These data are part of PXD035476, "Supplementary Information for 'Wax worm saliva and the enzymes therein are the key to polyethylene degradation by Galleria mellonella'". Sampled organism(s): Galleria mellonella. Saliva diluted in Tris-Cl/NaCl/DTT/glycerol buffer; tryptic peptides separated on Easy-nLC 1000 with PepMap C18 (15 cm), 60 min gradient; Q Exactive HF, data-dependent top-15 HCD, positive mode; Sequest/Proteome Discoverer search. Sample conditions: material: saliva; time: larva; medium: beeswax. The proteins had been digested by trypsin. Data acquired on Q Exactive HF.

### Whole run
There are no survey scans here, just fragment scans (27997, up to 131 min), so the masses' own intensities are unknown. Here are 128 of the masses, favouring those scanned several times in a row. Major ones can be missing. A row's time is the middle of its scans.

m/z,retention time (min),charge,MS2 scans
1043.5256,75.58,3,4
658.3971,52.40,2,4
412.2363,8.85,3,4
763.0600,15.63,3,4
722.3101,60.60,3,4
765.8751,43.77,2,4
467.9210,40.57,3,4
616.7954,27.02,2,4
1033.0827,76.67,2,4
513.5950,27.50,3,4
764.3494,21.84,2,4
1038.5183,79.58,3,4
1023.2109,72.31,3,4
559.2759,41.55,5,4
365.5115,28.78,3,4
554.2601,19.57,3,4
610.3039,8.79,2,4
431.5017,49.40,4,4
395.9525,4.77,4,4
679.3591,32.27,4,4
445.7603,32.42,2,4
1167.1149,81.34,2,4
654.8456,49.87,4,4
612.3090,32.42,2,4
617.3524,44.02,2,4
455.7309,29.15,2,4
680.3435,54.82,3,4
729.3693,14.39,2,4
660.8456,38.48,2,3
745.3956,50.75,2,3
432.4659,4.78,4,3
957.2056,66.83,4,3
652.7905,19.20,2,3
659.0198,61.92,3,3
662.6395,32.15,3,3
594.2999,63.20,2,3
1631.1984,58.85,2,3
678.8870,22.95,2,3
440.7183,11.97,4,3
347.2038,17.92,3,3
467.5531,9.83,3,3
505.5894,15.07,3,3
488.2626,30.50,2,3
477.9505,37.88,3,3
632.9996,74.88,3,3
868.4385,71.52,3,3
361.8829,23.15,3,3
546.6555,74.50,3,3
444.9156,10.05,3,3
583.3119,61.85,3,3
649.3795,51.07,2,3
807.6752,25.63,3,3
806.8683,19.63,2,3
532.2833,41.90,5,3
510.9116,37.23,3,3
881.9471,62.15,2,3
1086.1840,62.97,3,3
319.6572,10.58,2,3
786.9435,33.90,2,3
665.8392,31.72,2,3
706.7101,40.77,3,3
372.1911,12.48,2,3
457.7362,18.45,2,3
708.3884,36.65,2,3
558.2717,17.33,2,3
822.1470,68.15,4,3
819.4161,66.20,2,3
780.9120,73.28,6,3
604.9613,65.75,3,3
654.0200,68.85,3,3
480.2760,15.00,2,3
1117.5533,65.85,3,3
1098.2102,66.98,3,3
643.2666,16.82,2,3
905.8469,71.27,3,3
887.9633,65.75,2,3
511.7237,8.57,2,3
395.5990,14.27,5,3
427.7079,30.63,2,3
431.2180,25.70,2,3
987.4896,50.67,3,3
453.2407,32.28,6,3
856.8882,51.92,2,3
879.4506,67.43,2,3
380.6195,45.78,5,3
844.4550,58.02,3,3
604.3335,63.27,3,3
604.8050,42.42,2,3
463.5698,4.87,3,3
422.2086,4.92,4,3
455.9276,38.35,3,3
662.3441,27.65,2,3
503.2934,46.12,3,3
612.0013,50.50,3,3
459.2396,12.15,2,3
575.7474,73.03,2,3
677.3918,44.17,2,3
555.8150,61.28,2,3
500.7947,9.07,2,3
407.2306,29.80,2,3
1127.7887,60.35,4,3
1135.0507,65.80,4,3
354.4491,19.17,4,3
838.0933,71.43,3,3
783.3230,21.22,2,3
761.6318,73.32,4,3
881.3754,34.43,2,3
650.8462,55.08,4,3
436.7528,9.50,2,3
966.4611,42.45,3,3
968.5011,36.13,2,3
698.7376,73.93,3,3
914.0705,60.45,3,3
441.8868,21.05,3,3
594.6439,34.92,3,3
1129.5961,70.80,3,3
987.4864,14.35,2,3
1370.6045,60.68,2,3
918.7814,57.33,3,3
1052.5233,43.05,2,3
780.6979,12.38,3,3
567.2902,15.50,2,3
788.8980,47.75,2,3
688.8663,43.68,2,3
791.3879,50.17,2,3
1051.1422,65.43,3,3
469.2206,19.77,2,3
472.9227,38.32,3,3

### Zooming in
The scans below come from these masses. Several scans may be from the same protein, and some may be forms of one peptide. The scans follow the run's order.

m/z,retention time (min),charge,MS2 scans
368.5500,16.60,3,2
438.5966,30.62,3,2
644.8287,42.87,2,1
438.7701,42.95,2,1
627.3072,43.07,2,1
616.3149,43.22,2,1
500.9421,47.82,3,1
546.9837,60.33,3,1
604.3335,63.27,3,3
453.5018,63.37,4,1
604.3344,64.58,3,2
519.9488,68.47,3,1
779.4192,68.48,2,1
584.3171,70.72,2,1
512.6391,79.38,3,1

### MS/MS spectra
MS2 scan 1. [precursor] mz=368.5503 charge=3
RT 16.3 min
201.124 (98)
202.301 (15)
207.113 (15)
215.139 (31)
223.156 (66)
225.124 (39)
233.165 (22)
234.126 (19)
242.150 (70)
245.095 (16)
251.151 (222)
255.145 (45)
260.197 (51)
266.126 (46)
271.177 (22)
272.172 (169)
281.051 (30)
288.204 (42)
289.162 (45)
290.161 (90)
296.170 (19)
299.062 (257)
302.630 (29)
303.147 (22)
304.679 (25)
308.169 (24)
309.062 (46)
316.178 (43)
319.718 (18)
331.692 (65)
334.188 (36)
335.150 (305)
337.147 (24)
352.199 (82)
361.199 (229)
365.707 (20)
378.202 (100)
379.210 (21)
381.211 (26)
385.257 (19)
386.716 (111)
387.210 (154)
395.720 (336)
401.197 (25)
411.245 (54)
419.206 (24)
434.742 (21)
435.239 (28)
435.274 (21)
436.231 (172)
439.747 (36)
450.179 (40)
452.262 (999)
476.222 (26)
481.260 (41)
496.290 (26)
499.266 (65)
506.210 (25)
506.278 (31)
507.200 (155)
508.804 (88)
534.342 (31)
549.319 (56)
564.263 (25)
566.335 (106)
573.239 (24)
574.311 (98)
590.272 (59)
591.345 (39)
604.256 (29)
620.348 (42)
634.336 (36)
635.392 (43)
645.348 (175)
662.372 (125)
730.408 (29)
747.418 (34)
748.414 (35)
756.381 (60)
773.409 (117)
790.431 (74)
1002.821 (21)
Candidate: SLIQAYRPR
Certainty: very high
Labelled peaks:
ion	m/z
b2	201.124
int. IQ	242.150
y2-NH3	255.145
y2	272.172
y4 2+	296.170
y5 2+	331.692
y6-NH3 2+	387.210
y6 2+	395.720
y3-NH3	411.245
y7 2+	452.262
y8 2+	508.804
y4-NH3	574.311
y4	591.345
y5-NH3	645.348
y5	662.372
y6-NH3	773.409
y6	790.431

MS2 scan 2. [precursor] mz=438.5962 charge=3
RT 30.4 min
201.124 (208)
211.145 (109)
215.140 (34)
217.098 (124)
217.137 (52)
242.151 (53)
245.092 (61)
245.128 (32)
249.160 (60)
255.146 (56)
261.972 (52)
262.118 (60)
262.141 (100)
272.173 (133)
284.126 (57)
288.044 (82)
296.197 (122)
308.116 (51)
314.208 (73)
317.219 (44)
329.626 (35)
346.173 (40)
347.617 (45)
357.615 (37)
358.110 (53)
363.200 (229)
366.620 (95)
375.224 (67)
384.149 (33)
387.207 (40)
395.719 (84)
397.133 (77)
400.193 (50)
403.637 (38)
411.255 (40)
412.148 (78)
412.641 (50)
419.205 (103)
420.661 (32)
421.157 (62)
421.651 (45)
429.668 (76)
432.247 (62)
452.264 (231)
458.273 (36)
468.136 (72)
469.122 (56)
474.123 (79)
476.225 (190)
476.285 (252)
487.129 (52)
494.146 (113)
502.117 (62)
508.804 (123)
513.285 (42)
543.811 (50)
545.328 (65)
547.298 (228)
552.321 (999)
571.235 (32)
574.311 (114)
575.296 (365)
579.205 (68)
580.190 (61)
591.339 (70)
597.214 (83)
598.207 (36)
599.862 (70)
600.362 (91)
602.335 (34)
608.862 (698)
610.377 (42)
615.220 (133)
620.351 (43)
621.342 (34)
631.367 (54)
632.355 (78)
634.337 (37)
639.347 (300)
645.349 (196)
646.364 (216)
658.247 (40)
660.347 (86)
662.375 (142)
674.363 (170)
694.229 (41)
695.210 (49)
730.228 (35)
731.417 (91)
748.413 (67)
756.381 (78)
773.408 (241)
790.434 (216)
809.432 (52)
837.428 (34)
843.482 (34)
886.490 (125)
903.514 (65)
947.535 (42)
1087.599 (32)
Compared with scan 1, this peptide measures about 210.14 Da heavier. The peaks in common include scan 1's y2, y4, y5, y6, y6 2+, y7 2+ and y8 2+.
Candidate: PLSLIQAYRPR
Certainty: very high
Labelled peaks:
ion	m/z
b2	211.145
y2-NH3	255.146
y2	272.173
int. LSL-H2O	296.197
int. LSL	314.208
y6-NH3 2+	387.207
y6 2+	395.719
y7 2+	452.264
y8 2+	508.804
y9-NH3 2+	543.811
y9 2+	552.321
y4-NH3	574.311
y4	591.339
y10-H2O 2+	599.862
y10-H2O 2+ isotope	600.362
y10 2+	608.862
y5-NH3	645.349
y5	662.375
y6-NH3	773.408
y6	790.434
y7	903.514

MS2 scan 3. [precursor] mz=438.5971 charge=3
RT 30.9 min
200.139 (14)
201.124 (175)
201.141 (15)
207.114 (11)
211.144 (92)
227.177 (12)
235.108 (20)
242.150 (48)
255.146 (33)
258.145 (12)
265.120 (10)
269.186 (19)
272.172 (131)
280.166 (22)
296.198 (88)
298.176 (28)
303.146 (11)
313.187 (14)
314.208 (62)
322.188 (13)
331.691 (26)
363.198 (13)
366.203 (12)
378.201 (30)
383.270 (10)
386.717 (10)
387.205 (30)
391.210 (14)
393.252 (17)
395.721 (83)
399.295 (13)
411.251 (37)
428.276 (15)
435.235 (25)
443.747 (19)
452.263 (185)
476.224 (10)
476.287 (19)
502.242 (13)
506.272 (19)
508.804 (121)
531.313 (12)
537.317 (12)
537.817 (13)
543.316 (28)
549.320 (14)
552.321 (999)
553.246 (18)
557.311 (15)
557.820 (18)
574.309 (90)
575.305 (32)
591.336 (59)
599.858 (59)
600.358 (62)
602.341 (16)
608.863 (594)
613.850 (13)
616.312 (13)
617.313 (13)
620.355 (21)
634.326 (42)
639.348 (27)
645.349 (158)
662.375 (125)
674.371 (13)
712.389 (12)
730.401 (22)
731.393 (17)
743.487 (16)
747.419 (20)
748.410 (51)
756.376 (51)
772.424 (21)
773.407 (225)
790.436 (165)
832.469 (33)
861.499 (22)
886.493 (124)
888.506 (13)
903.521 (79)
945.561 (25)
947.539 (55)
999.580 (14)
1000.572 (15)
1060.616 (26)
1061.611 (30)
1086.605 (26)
Same precursor as scan 2. Recurring here: that scan's y5, y6, y6 2+, y7, y7 2+, y8 2+, y9 2+ and y10 2+.
Candidate: PLSLIQAYRPR
Certainty: very high
Labelled peaks:
ion	m/z
int. LS	201.124
int. AY-CO	207.114
b2	211.144
int. LI	227.177
int. AY	235.108
int. IQ	242.150
y2-NH3	255.146
y2	272.172
b3-H2O	280.166
int. LSL-H2O	296.198
b3	298.176
int. IQA	313.187
int. LSL	314.208
y5 2+	331.691
y6-NH3 2+	387.205
int. AYR	391.210
b4-H2O	393.252
y6 2+	395.721
y3-NH3	411.251
y3	428.276
y7-NH3 2+	443.747
y7 2+	452.263
y8 2+	508.804
y9-H2O 2+	543.316
y9 2+	552.321
y4-NH3	574.309
y4	591.336
y10-H2O 2+	599.858
y10-H2O 2+ isotope	600.358
y10 2+	608.863
y5-NH3	645.349
y5	662.375
y6-NH3	773.407
y6	790.436
y7	903.521
y8-NH3	999.580
y9-NH3	1086.605

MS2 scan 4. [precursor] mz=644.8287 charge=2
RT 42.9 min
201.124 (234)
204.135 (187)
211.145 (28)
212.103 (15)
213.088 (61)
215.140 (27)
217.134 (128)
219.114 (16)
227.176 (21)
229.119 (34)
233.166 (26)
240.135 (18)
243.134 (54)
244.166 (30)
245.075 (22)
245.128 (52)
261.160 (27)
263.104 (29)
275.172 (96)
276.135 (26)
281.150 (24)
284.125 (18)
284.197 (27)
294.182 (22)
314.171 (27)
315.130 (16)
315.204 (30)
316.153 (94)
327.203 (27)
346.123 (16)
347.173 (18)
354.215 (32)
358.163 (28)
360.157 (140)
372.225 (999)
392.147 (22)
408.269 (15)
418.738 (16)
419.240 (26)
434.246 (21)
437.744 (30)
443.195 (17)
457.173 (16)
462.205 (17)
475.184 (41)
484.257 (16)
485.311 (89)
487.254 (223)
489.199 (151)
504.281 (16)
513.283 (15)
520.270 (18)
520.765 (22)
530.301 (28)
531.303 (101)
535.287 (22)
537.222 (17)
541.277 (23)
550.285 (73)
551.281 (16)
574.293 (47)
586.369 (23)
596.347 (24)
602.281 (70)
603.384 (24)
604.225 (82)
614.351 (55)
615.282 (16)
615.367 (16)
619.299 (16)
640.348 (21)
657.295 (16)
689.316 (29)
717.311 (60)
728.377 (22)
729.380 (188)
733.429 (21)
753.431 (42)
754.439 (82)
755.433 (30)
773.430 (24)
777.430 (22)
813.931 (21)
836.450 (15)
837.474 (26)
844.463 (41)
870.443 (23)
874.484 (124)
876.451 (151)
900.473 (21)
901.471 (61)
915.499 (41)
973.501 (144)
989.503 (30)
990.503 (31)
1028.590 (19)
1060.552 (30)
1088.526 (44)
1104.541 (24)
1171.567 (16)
Candidate: unknown

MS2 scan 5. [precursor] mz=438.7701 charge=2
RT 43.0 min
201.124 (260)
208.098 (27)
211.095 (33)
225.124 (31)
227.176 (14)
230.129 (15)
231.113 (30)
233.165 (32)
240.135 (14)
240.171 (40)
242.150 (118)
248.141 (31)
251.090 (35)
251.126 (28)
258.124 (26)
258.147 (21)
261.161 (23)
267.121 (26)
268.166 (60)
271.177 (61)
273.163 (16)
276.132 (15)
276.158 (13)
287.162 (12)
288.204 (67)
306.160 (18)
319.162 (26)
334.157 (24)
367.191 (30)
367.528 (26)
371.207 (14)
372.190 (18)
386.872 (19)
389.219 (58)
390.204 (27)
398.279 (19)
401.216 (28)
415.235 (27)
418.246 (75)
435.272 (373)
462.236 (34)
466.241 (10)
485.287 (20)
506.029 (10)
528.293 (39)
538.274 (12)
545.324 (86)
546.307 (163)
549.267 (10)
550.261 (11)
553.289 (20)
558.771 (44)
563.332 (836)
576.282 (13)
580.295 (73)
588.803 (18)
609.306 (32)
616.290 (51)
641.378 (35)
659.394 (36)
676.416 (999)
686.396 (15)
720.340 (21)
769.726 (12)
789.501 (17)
Candidate: SLIQFLR
Certainty: very high
Labelled peaks:
ion	m/z
b2	201.124
int. LI	227.176
int. FL-CO	233.165
int. IQ	242.150
int. QF-CO	248.141
int. FL	261.161
y2-NH3	271.177
int. QF	276.132
y2	288.204
int. IQF	389.219
y3-NH3	418.246
y3	435.272
y4-H2O	545.324
y4-NH3	546.307
y4	563.332
y5-NH3	659.394
y5	676.416
y6	789.501

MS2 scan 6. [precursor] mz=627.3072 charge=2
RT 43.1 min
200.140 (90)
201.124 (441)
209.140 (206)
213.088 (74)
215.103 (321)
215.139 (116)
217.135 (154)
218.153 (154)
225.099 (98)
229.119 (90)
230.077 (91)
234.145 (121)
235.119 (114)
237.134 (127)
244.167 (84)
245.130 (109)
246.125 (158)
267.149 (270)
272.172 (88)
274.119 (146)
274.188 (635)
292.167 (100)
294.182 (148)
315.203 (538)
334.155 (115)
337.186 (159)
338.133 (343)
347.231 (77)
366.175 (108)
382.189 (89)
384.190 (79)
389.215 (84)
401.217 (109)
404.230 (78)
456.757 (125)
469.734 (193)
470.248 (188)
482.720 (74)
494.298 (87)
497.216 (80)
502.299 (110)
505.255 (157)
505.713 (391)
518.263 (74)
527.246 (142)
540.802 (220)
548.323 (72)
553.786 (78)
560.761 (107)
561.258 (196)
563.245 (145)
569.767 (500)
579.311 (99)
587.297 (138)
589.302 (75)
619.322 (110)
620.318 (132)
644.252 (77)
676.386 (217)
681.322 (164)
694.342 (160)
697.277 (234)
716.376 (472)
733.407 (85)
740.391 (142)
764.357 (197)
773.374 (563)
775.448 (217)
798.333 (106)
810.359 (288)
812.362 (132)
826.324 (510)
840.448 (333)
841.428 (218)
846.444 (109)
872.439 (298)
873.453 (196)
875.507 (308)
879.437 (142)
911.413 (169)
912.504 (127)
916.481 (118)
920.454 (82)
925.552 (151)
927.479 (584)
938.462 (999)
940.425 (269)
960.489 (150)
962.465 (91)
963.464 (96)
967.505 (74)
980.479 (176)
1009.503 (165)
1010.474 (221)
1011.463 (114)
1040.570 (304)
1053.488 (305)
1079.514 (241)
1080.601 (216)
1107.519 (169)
Candidate: SLDPFDEIPAK with a sodium ion in place of a proton (+21.982 Da); the site is not settled
Certainty: high
Labelled peaks:
ion	m/z
y2-H2O	200.140
b2	201.124
y2	218.153
y3	315.203
y8 2+	469.734
y9 2+	527.246
y5	579.311
y6	694.342
a7	798.333
b7	826.324
y8-H2O	920.454
y8	938.462
y9	1053.488

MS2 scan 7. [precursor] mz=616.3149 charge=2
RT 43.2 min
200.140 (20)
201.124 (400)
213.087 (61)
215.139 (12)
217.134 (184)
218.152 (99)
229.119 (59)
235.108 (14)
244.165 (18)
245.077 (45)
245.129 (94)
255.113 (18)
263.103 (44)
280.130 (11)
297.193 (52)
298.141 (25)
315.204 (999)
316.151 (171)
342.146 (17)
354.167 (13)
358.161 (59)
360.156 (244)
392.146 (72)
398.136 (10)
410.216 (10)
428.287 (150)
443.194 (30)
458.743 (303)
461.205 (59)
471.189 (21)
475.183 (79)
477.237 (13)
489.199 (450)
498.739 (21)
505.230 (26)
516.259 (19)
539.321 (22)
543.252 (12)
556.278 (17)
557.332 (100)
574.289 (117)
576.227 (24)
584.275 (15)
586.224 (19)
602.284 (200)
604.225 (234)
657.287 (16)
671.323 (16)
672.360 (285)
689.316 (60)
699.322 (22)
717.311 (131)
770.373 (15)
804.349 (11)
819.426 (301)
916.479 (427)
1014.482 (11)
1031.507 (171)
Compared with scan 6, this peptide measures about 21.98 Da lighter. Recurring here: that scan's b2, y2 and y3. Shifted by that mass, divided by the ion's charge: scan 6's b7 to 804.349, y5 to 557.332, y6 to 672.360, y8 to 916.479, y8 2+ to 458.743.
Candidate: SLDPFDEIPAK
Certainty: very high
Labelled peaks:
ion	m/z
y2-H2O	200.140
b2	201.124
int. DP	213.087
int. PF-CO	217.134
y2	218.152
int. LD	229.119
int. FD-CO	235.108
int. DE	245.077
int. PF	245.129
int. FD	263.103
y3-H2O	297.193
b3-H2O	298.141
y3	315.204
b3	316.151
int. DEI	358.161
int. DPF	360.156
int. FDE	392.146
y7 2+	410.216
y4	428.287
y8 2+	458.743
int. DPFD	475.183
int. PFDE	489.199
int. FDEI	505.230
y9 2+	516.259
y5-H2O	539.321
y5	557.332
int. PFDEI	602.284
b6-H2O	657.287
y6	672.360
b7	804.349
y7	819.426
y8	916.479
b9	1014.482
y9	1031.507

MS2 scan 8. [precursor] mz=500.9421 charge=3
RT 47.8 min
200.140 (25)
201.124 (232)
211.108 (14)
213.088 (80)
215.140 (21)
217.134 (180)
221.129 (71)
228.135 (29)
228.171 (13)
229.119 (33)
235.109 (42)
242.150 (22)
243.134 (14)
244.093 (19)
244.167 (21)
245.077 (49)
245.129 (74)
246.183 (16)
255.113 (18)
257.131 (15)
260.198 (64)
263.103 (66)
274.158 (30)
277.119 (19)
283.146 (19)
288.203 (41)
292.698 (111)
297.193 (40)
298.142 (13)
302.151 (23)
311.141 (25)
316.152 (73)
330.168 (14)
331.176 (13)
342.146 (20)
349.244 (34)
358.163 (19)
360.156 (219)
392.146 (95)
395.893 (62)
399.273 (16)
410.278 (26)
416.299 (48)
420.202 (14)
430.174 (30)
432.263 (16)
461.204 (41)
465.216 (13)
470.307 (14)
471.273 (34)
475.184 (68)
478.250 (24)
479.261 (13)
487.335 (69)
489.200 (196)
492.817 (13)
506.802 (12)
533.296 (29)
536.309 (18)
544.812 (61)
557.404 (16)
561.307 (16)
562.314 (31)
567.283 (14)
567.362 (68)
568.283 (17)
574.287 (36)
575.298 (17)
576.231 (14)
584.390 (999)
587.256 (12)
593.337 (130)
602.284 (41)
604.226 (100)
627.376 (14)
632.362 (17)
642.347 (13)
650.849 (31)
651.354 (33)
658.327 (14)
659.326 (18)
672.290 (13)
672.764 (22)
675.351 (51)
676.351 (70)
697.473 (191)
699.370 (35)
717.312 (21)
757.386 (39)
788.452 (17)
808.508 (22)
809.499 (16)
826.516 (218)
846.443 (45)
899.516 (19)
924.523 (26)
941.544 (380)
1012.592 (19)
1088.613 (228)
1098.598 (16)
Relative to scan 7, this peptide measures about 269.19 Da heavier. Shared peaks include that scan's b2 and b3. Moved by the same mass: that scan's y2 to 487.335 (y4 here), y3 to 584.390 (y5 here), y4 to 697.473 (y6 here), y5 to 826.516 (y7 here), y6 to 941.544 (y8 here).
Candidate: SLDPFDEIPAKLR
Certainty: very high
Labelled peaks:
ion	m/z
y3-NH3 2+	200.140
b2	201.124
int. DP	213.088
int. EI-CO	215.140
int. PF-CO	217.134
int. LD	229.119
int. FD-CO	235.109
int. EI	243.134
int. DE	245.077
int. PF	245.129
int. FD	263.103
y2	288.203
y5 2+	292.698
int. PAK	297.193
b3-H2O	298.142
b3	316.152
y6 2+	349.244
int. DEI	358.163
int. DPF	360.156
int. FDE	392.146
y10 3+	395.893
y3-NH3	399.273
int. IPAK	410.278
y3	416.299
y4-NH3	470.307
y8 2+	471.273
int. DPFD	475.184
y4	487.335
int. PFDE	489.200
y9 2+	544.812
y5-NH3	567.362
y5	584.390
y10 2+	593.337
int. PFDEI	602.284
y11 2+	650.849
y11 2+ isotope	651.354
y6	697.473
y7-H2O	808.508
y7	826.516
y8-NH3	924.523
y8	941.544
y9	1088.613

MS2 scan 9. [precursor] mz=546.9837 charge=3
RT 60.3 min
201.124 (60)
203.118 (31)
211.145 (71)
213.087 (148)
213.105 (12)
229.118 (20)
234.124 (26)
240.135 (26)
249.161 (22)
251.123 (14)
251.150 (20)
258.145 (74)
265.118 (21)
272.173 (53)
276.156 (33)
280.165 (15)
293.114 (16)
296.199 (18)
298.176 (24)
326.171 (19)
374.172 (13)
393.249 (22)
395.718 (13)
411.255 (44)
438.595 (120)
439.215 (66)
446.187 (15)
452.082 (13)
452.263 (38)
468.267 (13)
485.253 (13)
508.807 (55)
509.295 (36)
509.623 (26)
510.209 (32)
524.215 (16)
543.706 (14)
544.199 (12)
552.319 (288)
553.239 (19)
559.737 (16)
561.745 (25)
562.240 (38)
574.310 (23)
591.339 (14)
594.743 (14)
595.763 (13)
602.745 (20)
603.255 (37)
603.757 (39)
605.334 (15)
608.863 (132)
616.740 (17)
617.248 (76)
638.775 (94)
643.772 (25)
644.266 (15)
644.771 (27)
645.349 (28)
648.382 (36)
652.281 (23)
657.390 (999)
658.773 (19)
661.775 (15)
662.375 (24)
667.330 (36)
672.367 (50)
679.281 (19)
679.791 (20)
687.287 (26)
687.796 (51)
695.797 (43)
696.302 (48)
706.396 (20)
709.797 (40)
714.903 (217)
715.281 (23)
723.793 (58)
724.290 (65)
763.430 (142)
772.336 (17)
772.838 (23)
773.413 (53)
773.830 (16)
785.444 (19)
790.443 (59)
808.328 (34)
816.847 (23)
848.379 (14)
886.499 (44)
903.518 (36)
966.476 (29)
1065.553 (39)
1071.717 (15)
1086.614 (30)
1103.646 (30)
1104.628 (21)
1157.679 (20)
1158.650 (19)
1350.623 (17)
Compared with scan 3, the neutral mass is about 325.16 Da heavier. The peaks in common include scan 3's y4, y5, y6 2+, y7, y7 2+, y8 2+, y9 2+ and y10 2+.
Candidate: IPDPLSLIQAYRPR
Certainty: very high
Labelled peaks:
ion	m/z
int. LS	201.124
b2	211.145
int. PD	213.087
y2	272.173
a3	298.176
b3	326.171
y6 2+	395.718
y11 3+	438.595
y7 2+	452.263
y8 2+	508.807
y9 2+	552.319
y4-NH3	574.310
y4	591.339
b6-H2O	605.334
y10 2+	608.863
y5-NH3	645.349
y11-H2O 2+	648.382
y11 2+	657.390
y5	662.375
y12-NH3 2+	706.396
y12 2+	714.903
y13 2+	763.430
y6-NH3	773.413
y7-NH3	886.499
y7	903.518
y9-NH3	1086.614

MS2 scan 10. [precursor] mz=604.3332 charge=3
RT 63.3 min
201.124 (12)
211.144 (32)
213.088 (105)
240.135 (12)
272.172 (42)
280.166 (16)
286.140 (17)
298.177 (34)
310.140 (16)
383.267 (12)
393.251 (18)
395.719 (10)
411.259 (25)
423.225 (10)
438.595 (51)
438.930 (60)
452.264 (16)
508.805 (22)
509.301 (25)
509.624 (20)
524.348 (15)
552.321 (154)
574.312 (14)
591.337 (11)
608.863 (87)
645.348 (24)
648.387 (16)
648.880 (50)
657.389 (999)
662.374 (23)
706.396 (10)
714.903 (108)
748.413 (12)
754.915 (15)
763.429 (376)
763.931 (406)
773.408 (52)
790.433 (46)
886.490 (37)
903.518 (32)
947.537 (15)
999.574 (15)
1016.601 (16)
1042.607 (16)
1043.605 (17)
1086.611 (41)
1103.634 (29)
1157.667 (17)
Compared with scan 9, the neutral mass is about 172.05 Da heavier. Recurring here: that scan's y7, y7 2+, y8 2+, y9 2+, y10 2+, y11 2+, y12 2+ and y13 2+.
Candidate: GDIPDPLSLIQAYRPR
Certainty: very high
Labelled peaks:
ion	m/z
int. LS	201.124
int. IP	211.144
int. PD	213.088
y2	272.172
int. PLS-H2O	280.166
b3	286.140
int. PLS	298.177
int. PDP	310.140
y6 2+	395.719
int. PLSL	411.259
int. IPDP	423.225
y7 2+	452.264
y8 2+	508.805
int. PLSLI	524.348
y9 2+	552.321
y4-NH3	574.312
y4	591.337
y10 2+	608.863
y5-NH3	645.348
y11-H2O 2+	648.387
y11-NH3 2+	648.880
y11 2+	657.389
y5	662.374
y12-NH3 2+	706.396
y12 2+	714.903
y13-NH3 2+	754.915
y13 2+	763.429
y13 2+ isotope	763.931
y6-NH3	773.408
y6	790.433
y7-NH3	886.490
y7	903.518
y8-NH3	999.574
y8	1016.601
y9-NH3	1086.611
y9	1103.634

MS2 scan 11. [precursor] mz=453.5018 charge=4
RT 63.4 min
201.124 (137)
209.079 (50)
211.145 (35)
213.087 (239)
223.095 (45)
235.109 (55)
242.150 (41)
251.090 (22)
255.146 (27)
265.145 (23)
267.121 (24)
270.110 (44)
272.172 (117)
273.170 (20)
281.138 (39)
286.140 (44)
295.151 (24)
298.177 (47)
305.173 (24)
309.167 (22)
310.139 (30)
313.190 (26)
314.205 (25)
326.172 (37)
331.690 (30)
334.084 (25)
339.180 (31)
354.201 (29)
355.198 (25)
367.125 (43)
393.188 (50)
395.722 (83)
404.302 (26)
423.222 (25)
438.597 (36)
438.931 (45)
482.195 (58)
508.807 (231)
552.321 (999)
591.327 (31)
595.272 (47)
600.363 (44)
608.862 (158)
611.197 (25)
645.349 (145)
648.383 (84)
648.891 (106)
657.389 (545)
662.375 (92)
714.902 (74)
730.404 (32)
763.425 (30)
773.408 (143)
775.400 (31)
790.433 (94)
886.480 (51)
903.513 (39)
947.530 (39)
The same neutral mass as scan 10, in a different charge state and at about the same time. Shared peaks include scan 10's y6 2+, y7, y8 2+, y9 2+, y10 2+, y11 2+, y12 2+ and y13 2+.
Candidate: GDIPDPLSLIQAYRPR
Certainty: very high
Labelled peaks:
ion	m/z
int. LS	201.124
int. IP	211.145
int. PD	213.087
int. AY	235.109
int. IQ	242.150
y2-NH3	255.146
y2	272.172
b3	286.140
int. PLS	298.177
int. PDP	310.139
int. IQA	313.190
int. LSL	314.205
int. DIP	326.172
y5 2+	331.690
y6 2+	395.722
int. IPDP	423.222
y11 3+	438.597
y11 3+ isotope	438.931
y8 2+	508.807
y9 2+	552.321
b6	595.272
y10 2+	608.862
y5-NH3	645.349
y11-H2O 2+	648.383
y11-H2O 2+ isotope	648.891
y11 2+	657.389
y5	662.375
y12 2+	714.902
y13 2+	763.425
y6-NH3	773.408
y6	790.433
y7	903.513

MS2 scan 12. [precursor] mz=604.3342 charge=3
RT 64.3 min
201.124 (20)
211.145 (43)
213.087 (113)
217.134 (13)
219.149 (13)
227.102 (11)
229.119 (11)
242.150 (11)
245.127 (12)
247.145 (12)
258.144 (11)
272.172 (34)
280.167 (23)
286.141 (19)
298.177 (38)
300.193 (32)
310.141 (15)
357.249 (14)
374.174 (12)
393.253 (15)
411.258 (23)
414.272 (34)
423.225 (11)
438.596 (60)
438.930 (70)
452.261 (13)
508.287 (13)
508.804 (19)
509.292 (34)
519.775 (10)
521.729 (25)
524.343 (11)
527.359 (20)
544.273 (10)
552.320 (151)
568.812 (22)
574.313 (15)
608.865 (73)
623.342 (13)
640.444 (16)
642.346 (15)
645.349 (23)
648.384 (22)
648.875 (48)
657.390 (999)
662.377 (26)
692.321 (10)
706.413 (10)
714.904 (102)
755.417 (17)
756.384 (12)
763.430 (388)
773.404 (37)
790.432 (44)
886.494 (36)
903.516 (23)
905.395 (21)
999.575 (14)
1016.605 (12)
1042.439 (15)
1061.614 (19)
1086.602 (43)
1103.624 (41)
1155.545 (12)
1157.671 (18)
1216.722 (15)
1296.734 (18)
The same neutral mass as scan 11, in a different charge state. The peaks in common include scan 11's y6, y7, y8 2+, y9 2+, y10 2+, y11 2+, y12 2+ and y13 2+.
Candidate: GDIPDPLSLIQAYRPR
Certainty: very high
Labelled peaks:
ion	m/z
int. LS	201.124
int. IP	211.145
int. PD	213.087
int. DI	229.119
int. IQ	242.150
a3	258.144
y2	272.172
int. PLS-H2O	280.167
b3	286.141
int. PLS	298.177
int. PDP	310.141
int. PLSL	411.258
int. IPDP	423.225
y7 2+	452.261
y8 2+	508.804
y13 3+	509.292
int. PLSLI	524.343
y9 2+	552.320
y4-NH3	574.313
y10 2+	608.865
int. PDPLSL	623.342
y5-NH3	645.349
y11-H2O 2+	648.384
y11-NH3 2+	648.875
y11 2+	657.390
y5	662.377
y12 2+	714.904
y13 2+	763.430
y6-NH3	773.404
y6	790.432
y7-NH3	886.494
y7	903.516
y8-NH3	999.575
y8	1016.605
y9-NH3	1086.602
y9	1103.624
y10	1216.722
y11-NH3	1296.734

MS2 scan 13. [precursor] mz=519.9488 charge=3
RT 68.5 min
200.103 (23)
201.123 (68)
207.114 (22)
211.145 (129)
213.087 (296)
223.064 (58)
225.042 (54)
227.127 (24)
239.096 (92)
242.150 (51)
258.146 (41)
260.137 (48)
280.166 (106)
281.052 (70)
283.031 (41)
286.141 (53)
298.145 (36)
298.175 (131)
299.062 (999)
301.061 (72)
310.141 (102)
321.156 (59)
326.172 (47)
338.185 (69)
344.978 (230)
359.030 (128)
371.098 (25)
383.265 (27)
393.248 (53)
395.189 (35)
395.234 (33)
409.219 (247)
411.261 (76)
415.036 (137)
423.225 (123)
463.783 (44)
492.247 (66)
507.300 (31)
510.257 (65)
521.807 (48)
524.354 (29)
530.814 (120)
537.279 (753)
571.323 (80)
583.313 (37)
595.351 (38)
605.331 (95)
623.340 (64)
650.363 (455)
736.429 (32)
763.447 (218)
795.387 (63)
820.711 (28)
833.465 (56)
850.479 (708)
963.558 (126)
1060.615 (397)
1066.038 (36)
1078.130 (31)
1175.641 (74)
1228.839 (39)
Against scan 10, this peptide measures about 253.15 Da lighter. The peaks in common include that scan's b3. Moved by the same mass: that scan's y4 to 338.185 (y2 here), y5 to 409.219 (y3 here), y6 to 537.279 (y4 here), y7 to 650.363 (y5 here), y8 to 763.447 (y6 here).
Candidate: GDIPDPLSLIQAYR
Certainty: very high
Labelled peaks:
ion	m/z
int. QA	200.103
int. LS	201.123
int. IP	211.145
int. PD	213.087
int. IQ	242.150
a3	258.146
int. PLS-H2O	280.166
b3	286.141
int. PLS	298.175
int. PDP	310.141
y2-NH3	321.156
int. DIP	326.172
y2	338.185
y3	409.219
int. PLSL	411.261
int. IPDP	423.225
int. PDPLS	510.257
y9-H2O 2+	521.807
y9 2+	530.814
y4	537.279
int. PDPLSL	623.340
y5	650.363
y6	763.447
b8	795.387
y7-NH3	833.465
y7	850.479
y8	963.558
y9	1060.615
y10	1175.641

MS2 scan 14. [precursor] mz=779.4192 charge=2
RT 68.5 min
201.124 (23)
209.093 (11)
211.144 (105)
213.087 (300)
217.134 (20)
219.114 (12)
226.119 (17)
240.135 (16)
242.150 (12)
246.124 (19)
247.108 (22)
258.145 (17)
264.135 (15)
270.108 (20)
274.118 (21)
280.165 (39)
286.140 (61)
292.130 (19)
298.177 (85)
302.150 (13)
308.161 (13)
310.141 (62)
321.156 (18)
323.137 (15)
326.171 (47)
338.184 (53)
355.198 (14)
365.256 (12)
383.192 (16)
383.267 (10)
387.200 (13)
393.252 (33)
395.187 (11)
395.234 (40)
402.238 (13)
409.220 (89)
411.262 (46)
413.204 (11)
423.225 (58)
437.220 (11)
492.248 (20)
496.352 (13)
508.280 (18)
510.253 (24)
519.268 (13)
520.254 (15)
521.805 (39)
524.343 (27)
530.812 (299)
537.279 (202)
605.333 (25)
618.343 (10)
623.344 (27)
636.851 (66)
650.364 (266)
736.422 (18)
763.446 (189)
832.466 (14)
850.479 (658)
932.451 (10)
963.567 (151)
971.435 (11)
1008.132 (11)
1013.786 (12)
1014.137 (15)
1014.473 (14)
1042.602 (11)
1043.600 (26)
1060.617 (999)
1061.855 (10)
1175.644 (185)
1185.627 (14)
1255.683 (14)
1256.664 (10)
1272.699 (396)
Same neutral mass as scan 13, at another charge and at about the same time. Recurring here: scan 13's y4, y5, y6, y7, y8, y9, y9 2+ and y10.
Candidate: GDIPDPLSLIQAYR
Certainty: very high
Labelled peaks:
ion	m/z
int. LS	201.124
int. IP	211.144
int. PD	213.087
int. IQ	242.150
a3	258.145
int. PLS-H2O	280.165
b3	286.140
int. PLS	298.177
int. PDP	310.141
y2-NH3	321.156
int. DIP	326.171
y2	338.184
a4	355.198
b4	383.192
y3	409.220
int. PLSL	411.262
int. DPLS	413.204
int. IPDP	423.225
y4-H2O	519.268
y4-NH3	520.254
y9-H2O 2+	521.805
int. PLSLI	524.343
y9 2+	530.812
y4	537.279
int. PDPLSL	623.344
y11 2+	636.851
y5	650.364
y6	763.446
y7-H2O	832.466
y7	850.479
y8	963.567
y9-H2O	1042.602
y9-NH3	1043.600
y9	1060.617
y10	1175.644
y11	1272.699

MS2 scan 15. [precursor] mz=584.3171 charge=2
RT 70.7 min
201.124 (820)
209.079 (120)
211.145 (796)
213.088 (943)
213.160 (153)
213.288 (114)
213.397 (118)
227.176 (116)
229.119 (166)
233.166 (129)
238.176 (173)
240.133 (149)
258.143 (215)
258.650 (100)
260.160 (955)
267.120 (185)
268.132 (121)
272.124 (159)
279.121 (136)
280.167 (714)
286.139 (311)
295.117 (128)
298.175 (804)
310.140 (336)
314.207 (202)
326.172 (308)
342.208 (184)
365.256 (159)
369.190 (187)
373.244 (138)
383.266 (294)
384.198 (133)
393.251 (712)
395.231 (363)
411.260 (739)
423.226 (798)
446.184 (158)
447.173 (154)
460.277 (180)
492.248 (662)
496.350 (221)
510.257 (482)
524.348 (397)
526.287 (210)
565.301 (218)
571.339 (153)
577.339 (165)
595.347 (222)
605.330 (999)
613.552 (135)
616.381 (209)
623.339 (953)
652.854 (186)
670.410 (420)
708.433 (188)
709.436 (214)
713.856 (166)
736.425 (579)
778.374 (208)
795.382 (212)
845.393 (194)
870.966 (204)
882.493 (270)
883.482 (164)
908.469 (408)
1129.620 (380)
Against scan 14, the neutral mass is about 390.20 Da lighter. Shared peaks include that scan's b3. Moved by the same mass: scan 14's y5 to 260.160 (y2 here), y6 to 373.244 (y3 here), y7 to 460.277 (y4 here), y9 to 670.410 (y6 here), y11 to 882.493 (y8 here).
Candidate: GDIPDPLSLIQ
Certainty: very high
Labelled peaks:
ion	m/z
a3	258.143
y2	260.160
b3-H2O	268.132
b3	286.139
y3	373.244
y4	460.277
y6	670.410
b8	795.382
y8	882.493
b9	908.469

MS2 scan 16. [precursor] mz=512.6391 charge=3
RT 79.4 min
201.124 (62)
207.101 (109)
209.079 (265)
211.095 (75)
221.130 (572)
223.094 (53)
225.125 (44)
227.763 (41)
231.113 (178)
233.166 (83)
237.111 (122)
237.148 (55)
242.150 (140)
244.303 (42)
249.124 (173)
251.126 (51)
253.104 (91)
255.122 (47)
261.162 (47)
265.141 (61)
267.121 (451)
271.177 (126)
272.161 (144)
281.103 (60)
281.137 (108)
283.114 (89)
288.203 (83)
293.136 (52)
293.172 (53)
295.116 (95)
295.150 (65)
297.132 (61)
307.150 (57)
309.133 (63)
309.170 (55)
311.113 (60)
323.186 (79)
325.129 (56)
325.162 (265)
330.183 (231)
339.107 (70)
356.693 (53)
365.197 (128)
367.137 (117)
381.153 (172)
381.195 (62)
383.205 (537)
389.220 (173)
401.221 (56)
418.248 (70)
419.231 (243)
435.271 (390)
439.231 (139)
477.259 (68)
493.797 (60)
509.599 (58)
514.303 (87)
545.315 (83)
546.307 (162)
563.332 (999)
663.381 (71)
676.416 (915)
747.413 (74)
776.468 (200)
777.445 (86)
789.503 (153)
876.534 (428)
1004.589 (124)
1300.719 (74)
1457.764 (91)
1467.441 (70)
Against scan 5, this peptide measures about 659.37 Da heavier. Shared peaks include scan 5's y2, y3, y4, y5 and y6.
Candidate: FTVALQSLIQFLR
Certainty: very high
Labelled peaks:
ion	m/z
int. TV	201.124
a2	221.130
b2-H2O	231.113
int. FL-CO	233.166
int. LQ	242.150
b2	249.124
int. FL	261.162
y2-NH3	271.177
int. TVA	272.161
y2	288.203
b3-H2O	330.183
int. IQF	389.220
b4-H2O	401.221
y3-NH3	418.248
b4	419.231
y3	435.271
y8-H2O 2+	493.797
b5-H2O	514.303
y4-NH3	546.307
y4	563.332
y5	676.416
b7	747.413
y6	789.503
y7	876.534
y8	1004.589

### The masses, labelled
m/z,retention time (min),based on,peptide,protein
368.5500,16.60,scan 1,SLIQAYRPR,Apolipophorin isoform X1 (A0A6J1X726)
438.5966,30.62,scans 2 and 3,PLSLIQAYRPR,Apolipophorin isoform X1 (A0A6J1X726)
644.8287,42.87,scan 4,unknown,-
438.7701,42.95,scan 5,SLIQFLR,Apolipophorin isoform X1 (A0A6J1X726)
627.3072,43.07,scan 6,SLDPFDEIPAK with a sodium ion in place of a proton (+21.982 Da) (unlocalised),Apolipophorin isoform X1 (A0A6J1X726)
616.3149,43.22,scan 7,SLDPFDEIPAK,Apolipophorin isoform X1 (A0A6J1X726)
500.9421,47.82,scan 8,SLDPFDEIPAKLR,Apolipophorin isoform X1 (A0A6J1X726)
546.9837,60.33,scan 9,IPDPLSLIQAYRPR,Apolipophorin isoform X1 (A0A6J1X726)
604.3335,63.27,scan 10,GDIPDPLSLIQAYRPR,Apolipophorin isoform X1 (A0A6J1X726)
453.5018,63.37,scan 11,GDIPDPLSLIQAYRPR,Apolipophorin isoform X1 (A0A6J1X726)
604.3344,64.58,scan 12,GDIPDPLSLIQAYRPR,Apolipophorin isoform X1 (A0A6J1X726)
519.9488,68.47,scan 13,GDIPDPLSLIQAYR,Apolipophorin isoform X1 (A0A6J1X726)
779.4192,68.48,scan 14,GDIPDPLSLIQAYR,Apolipophorin isoform X1 (A0A6J1X726)
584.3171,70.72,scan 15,GDIPDPLSLIQ,Apolipophorin isoform X1 (A0A6J1X726)
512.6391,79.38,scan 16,FTVALQSLIQFLR,Apolipophorin isoform X1 (A0A6J1X726)

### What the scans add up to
- Scans 1, 2, 3, 5, 6, 7, 8, 9, 10, 11, 12, 13, 14, 15 and 16: 10 peptides of Apolipophorin isoform X1 (LOC113521068, A0A6J1X726). These scans cover residues 2653-2665 and 2711-2739 of its 3305 residues.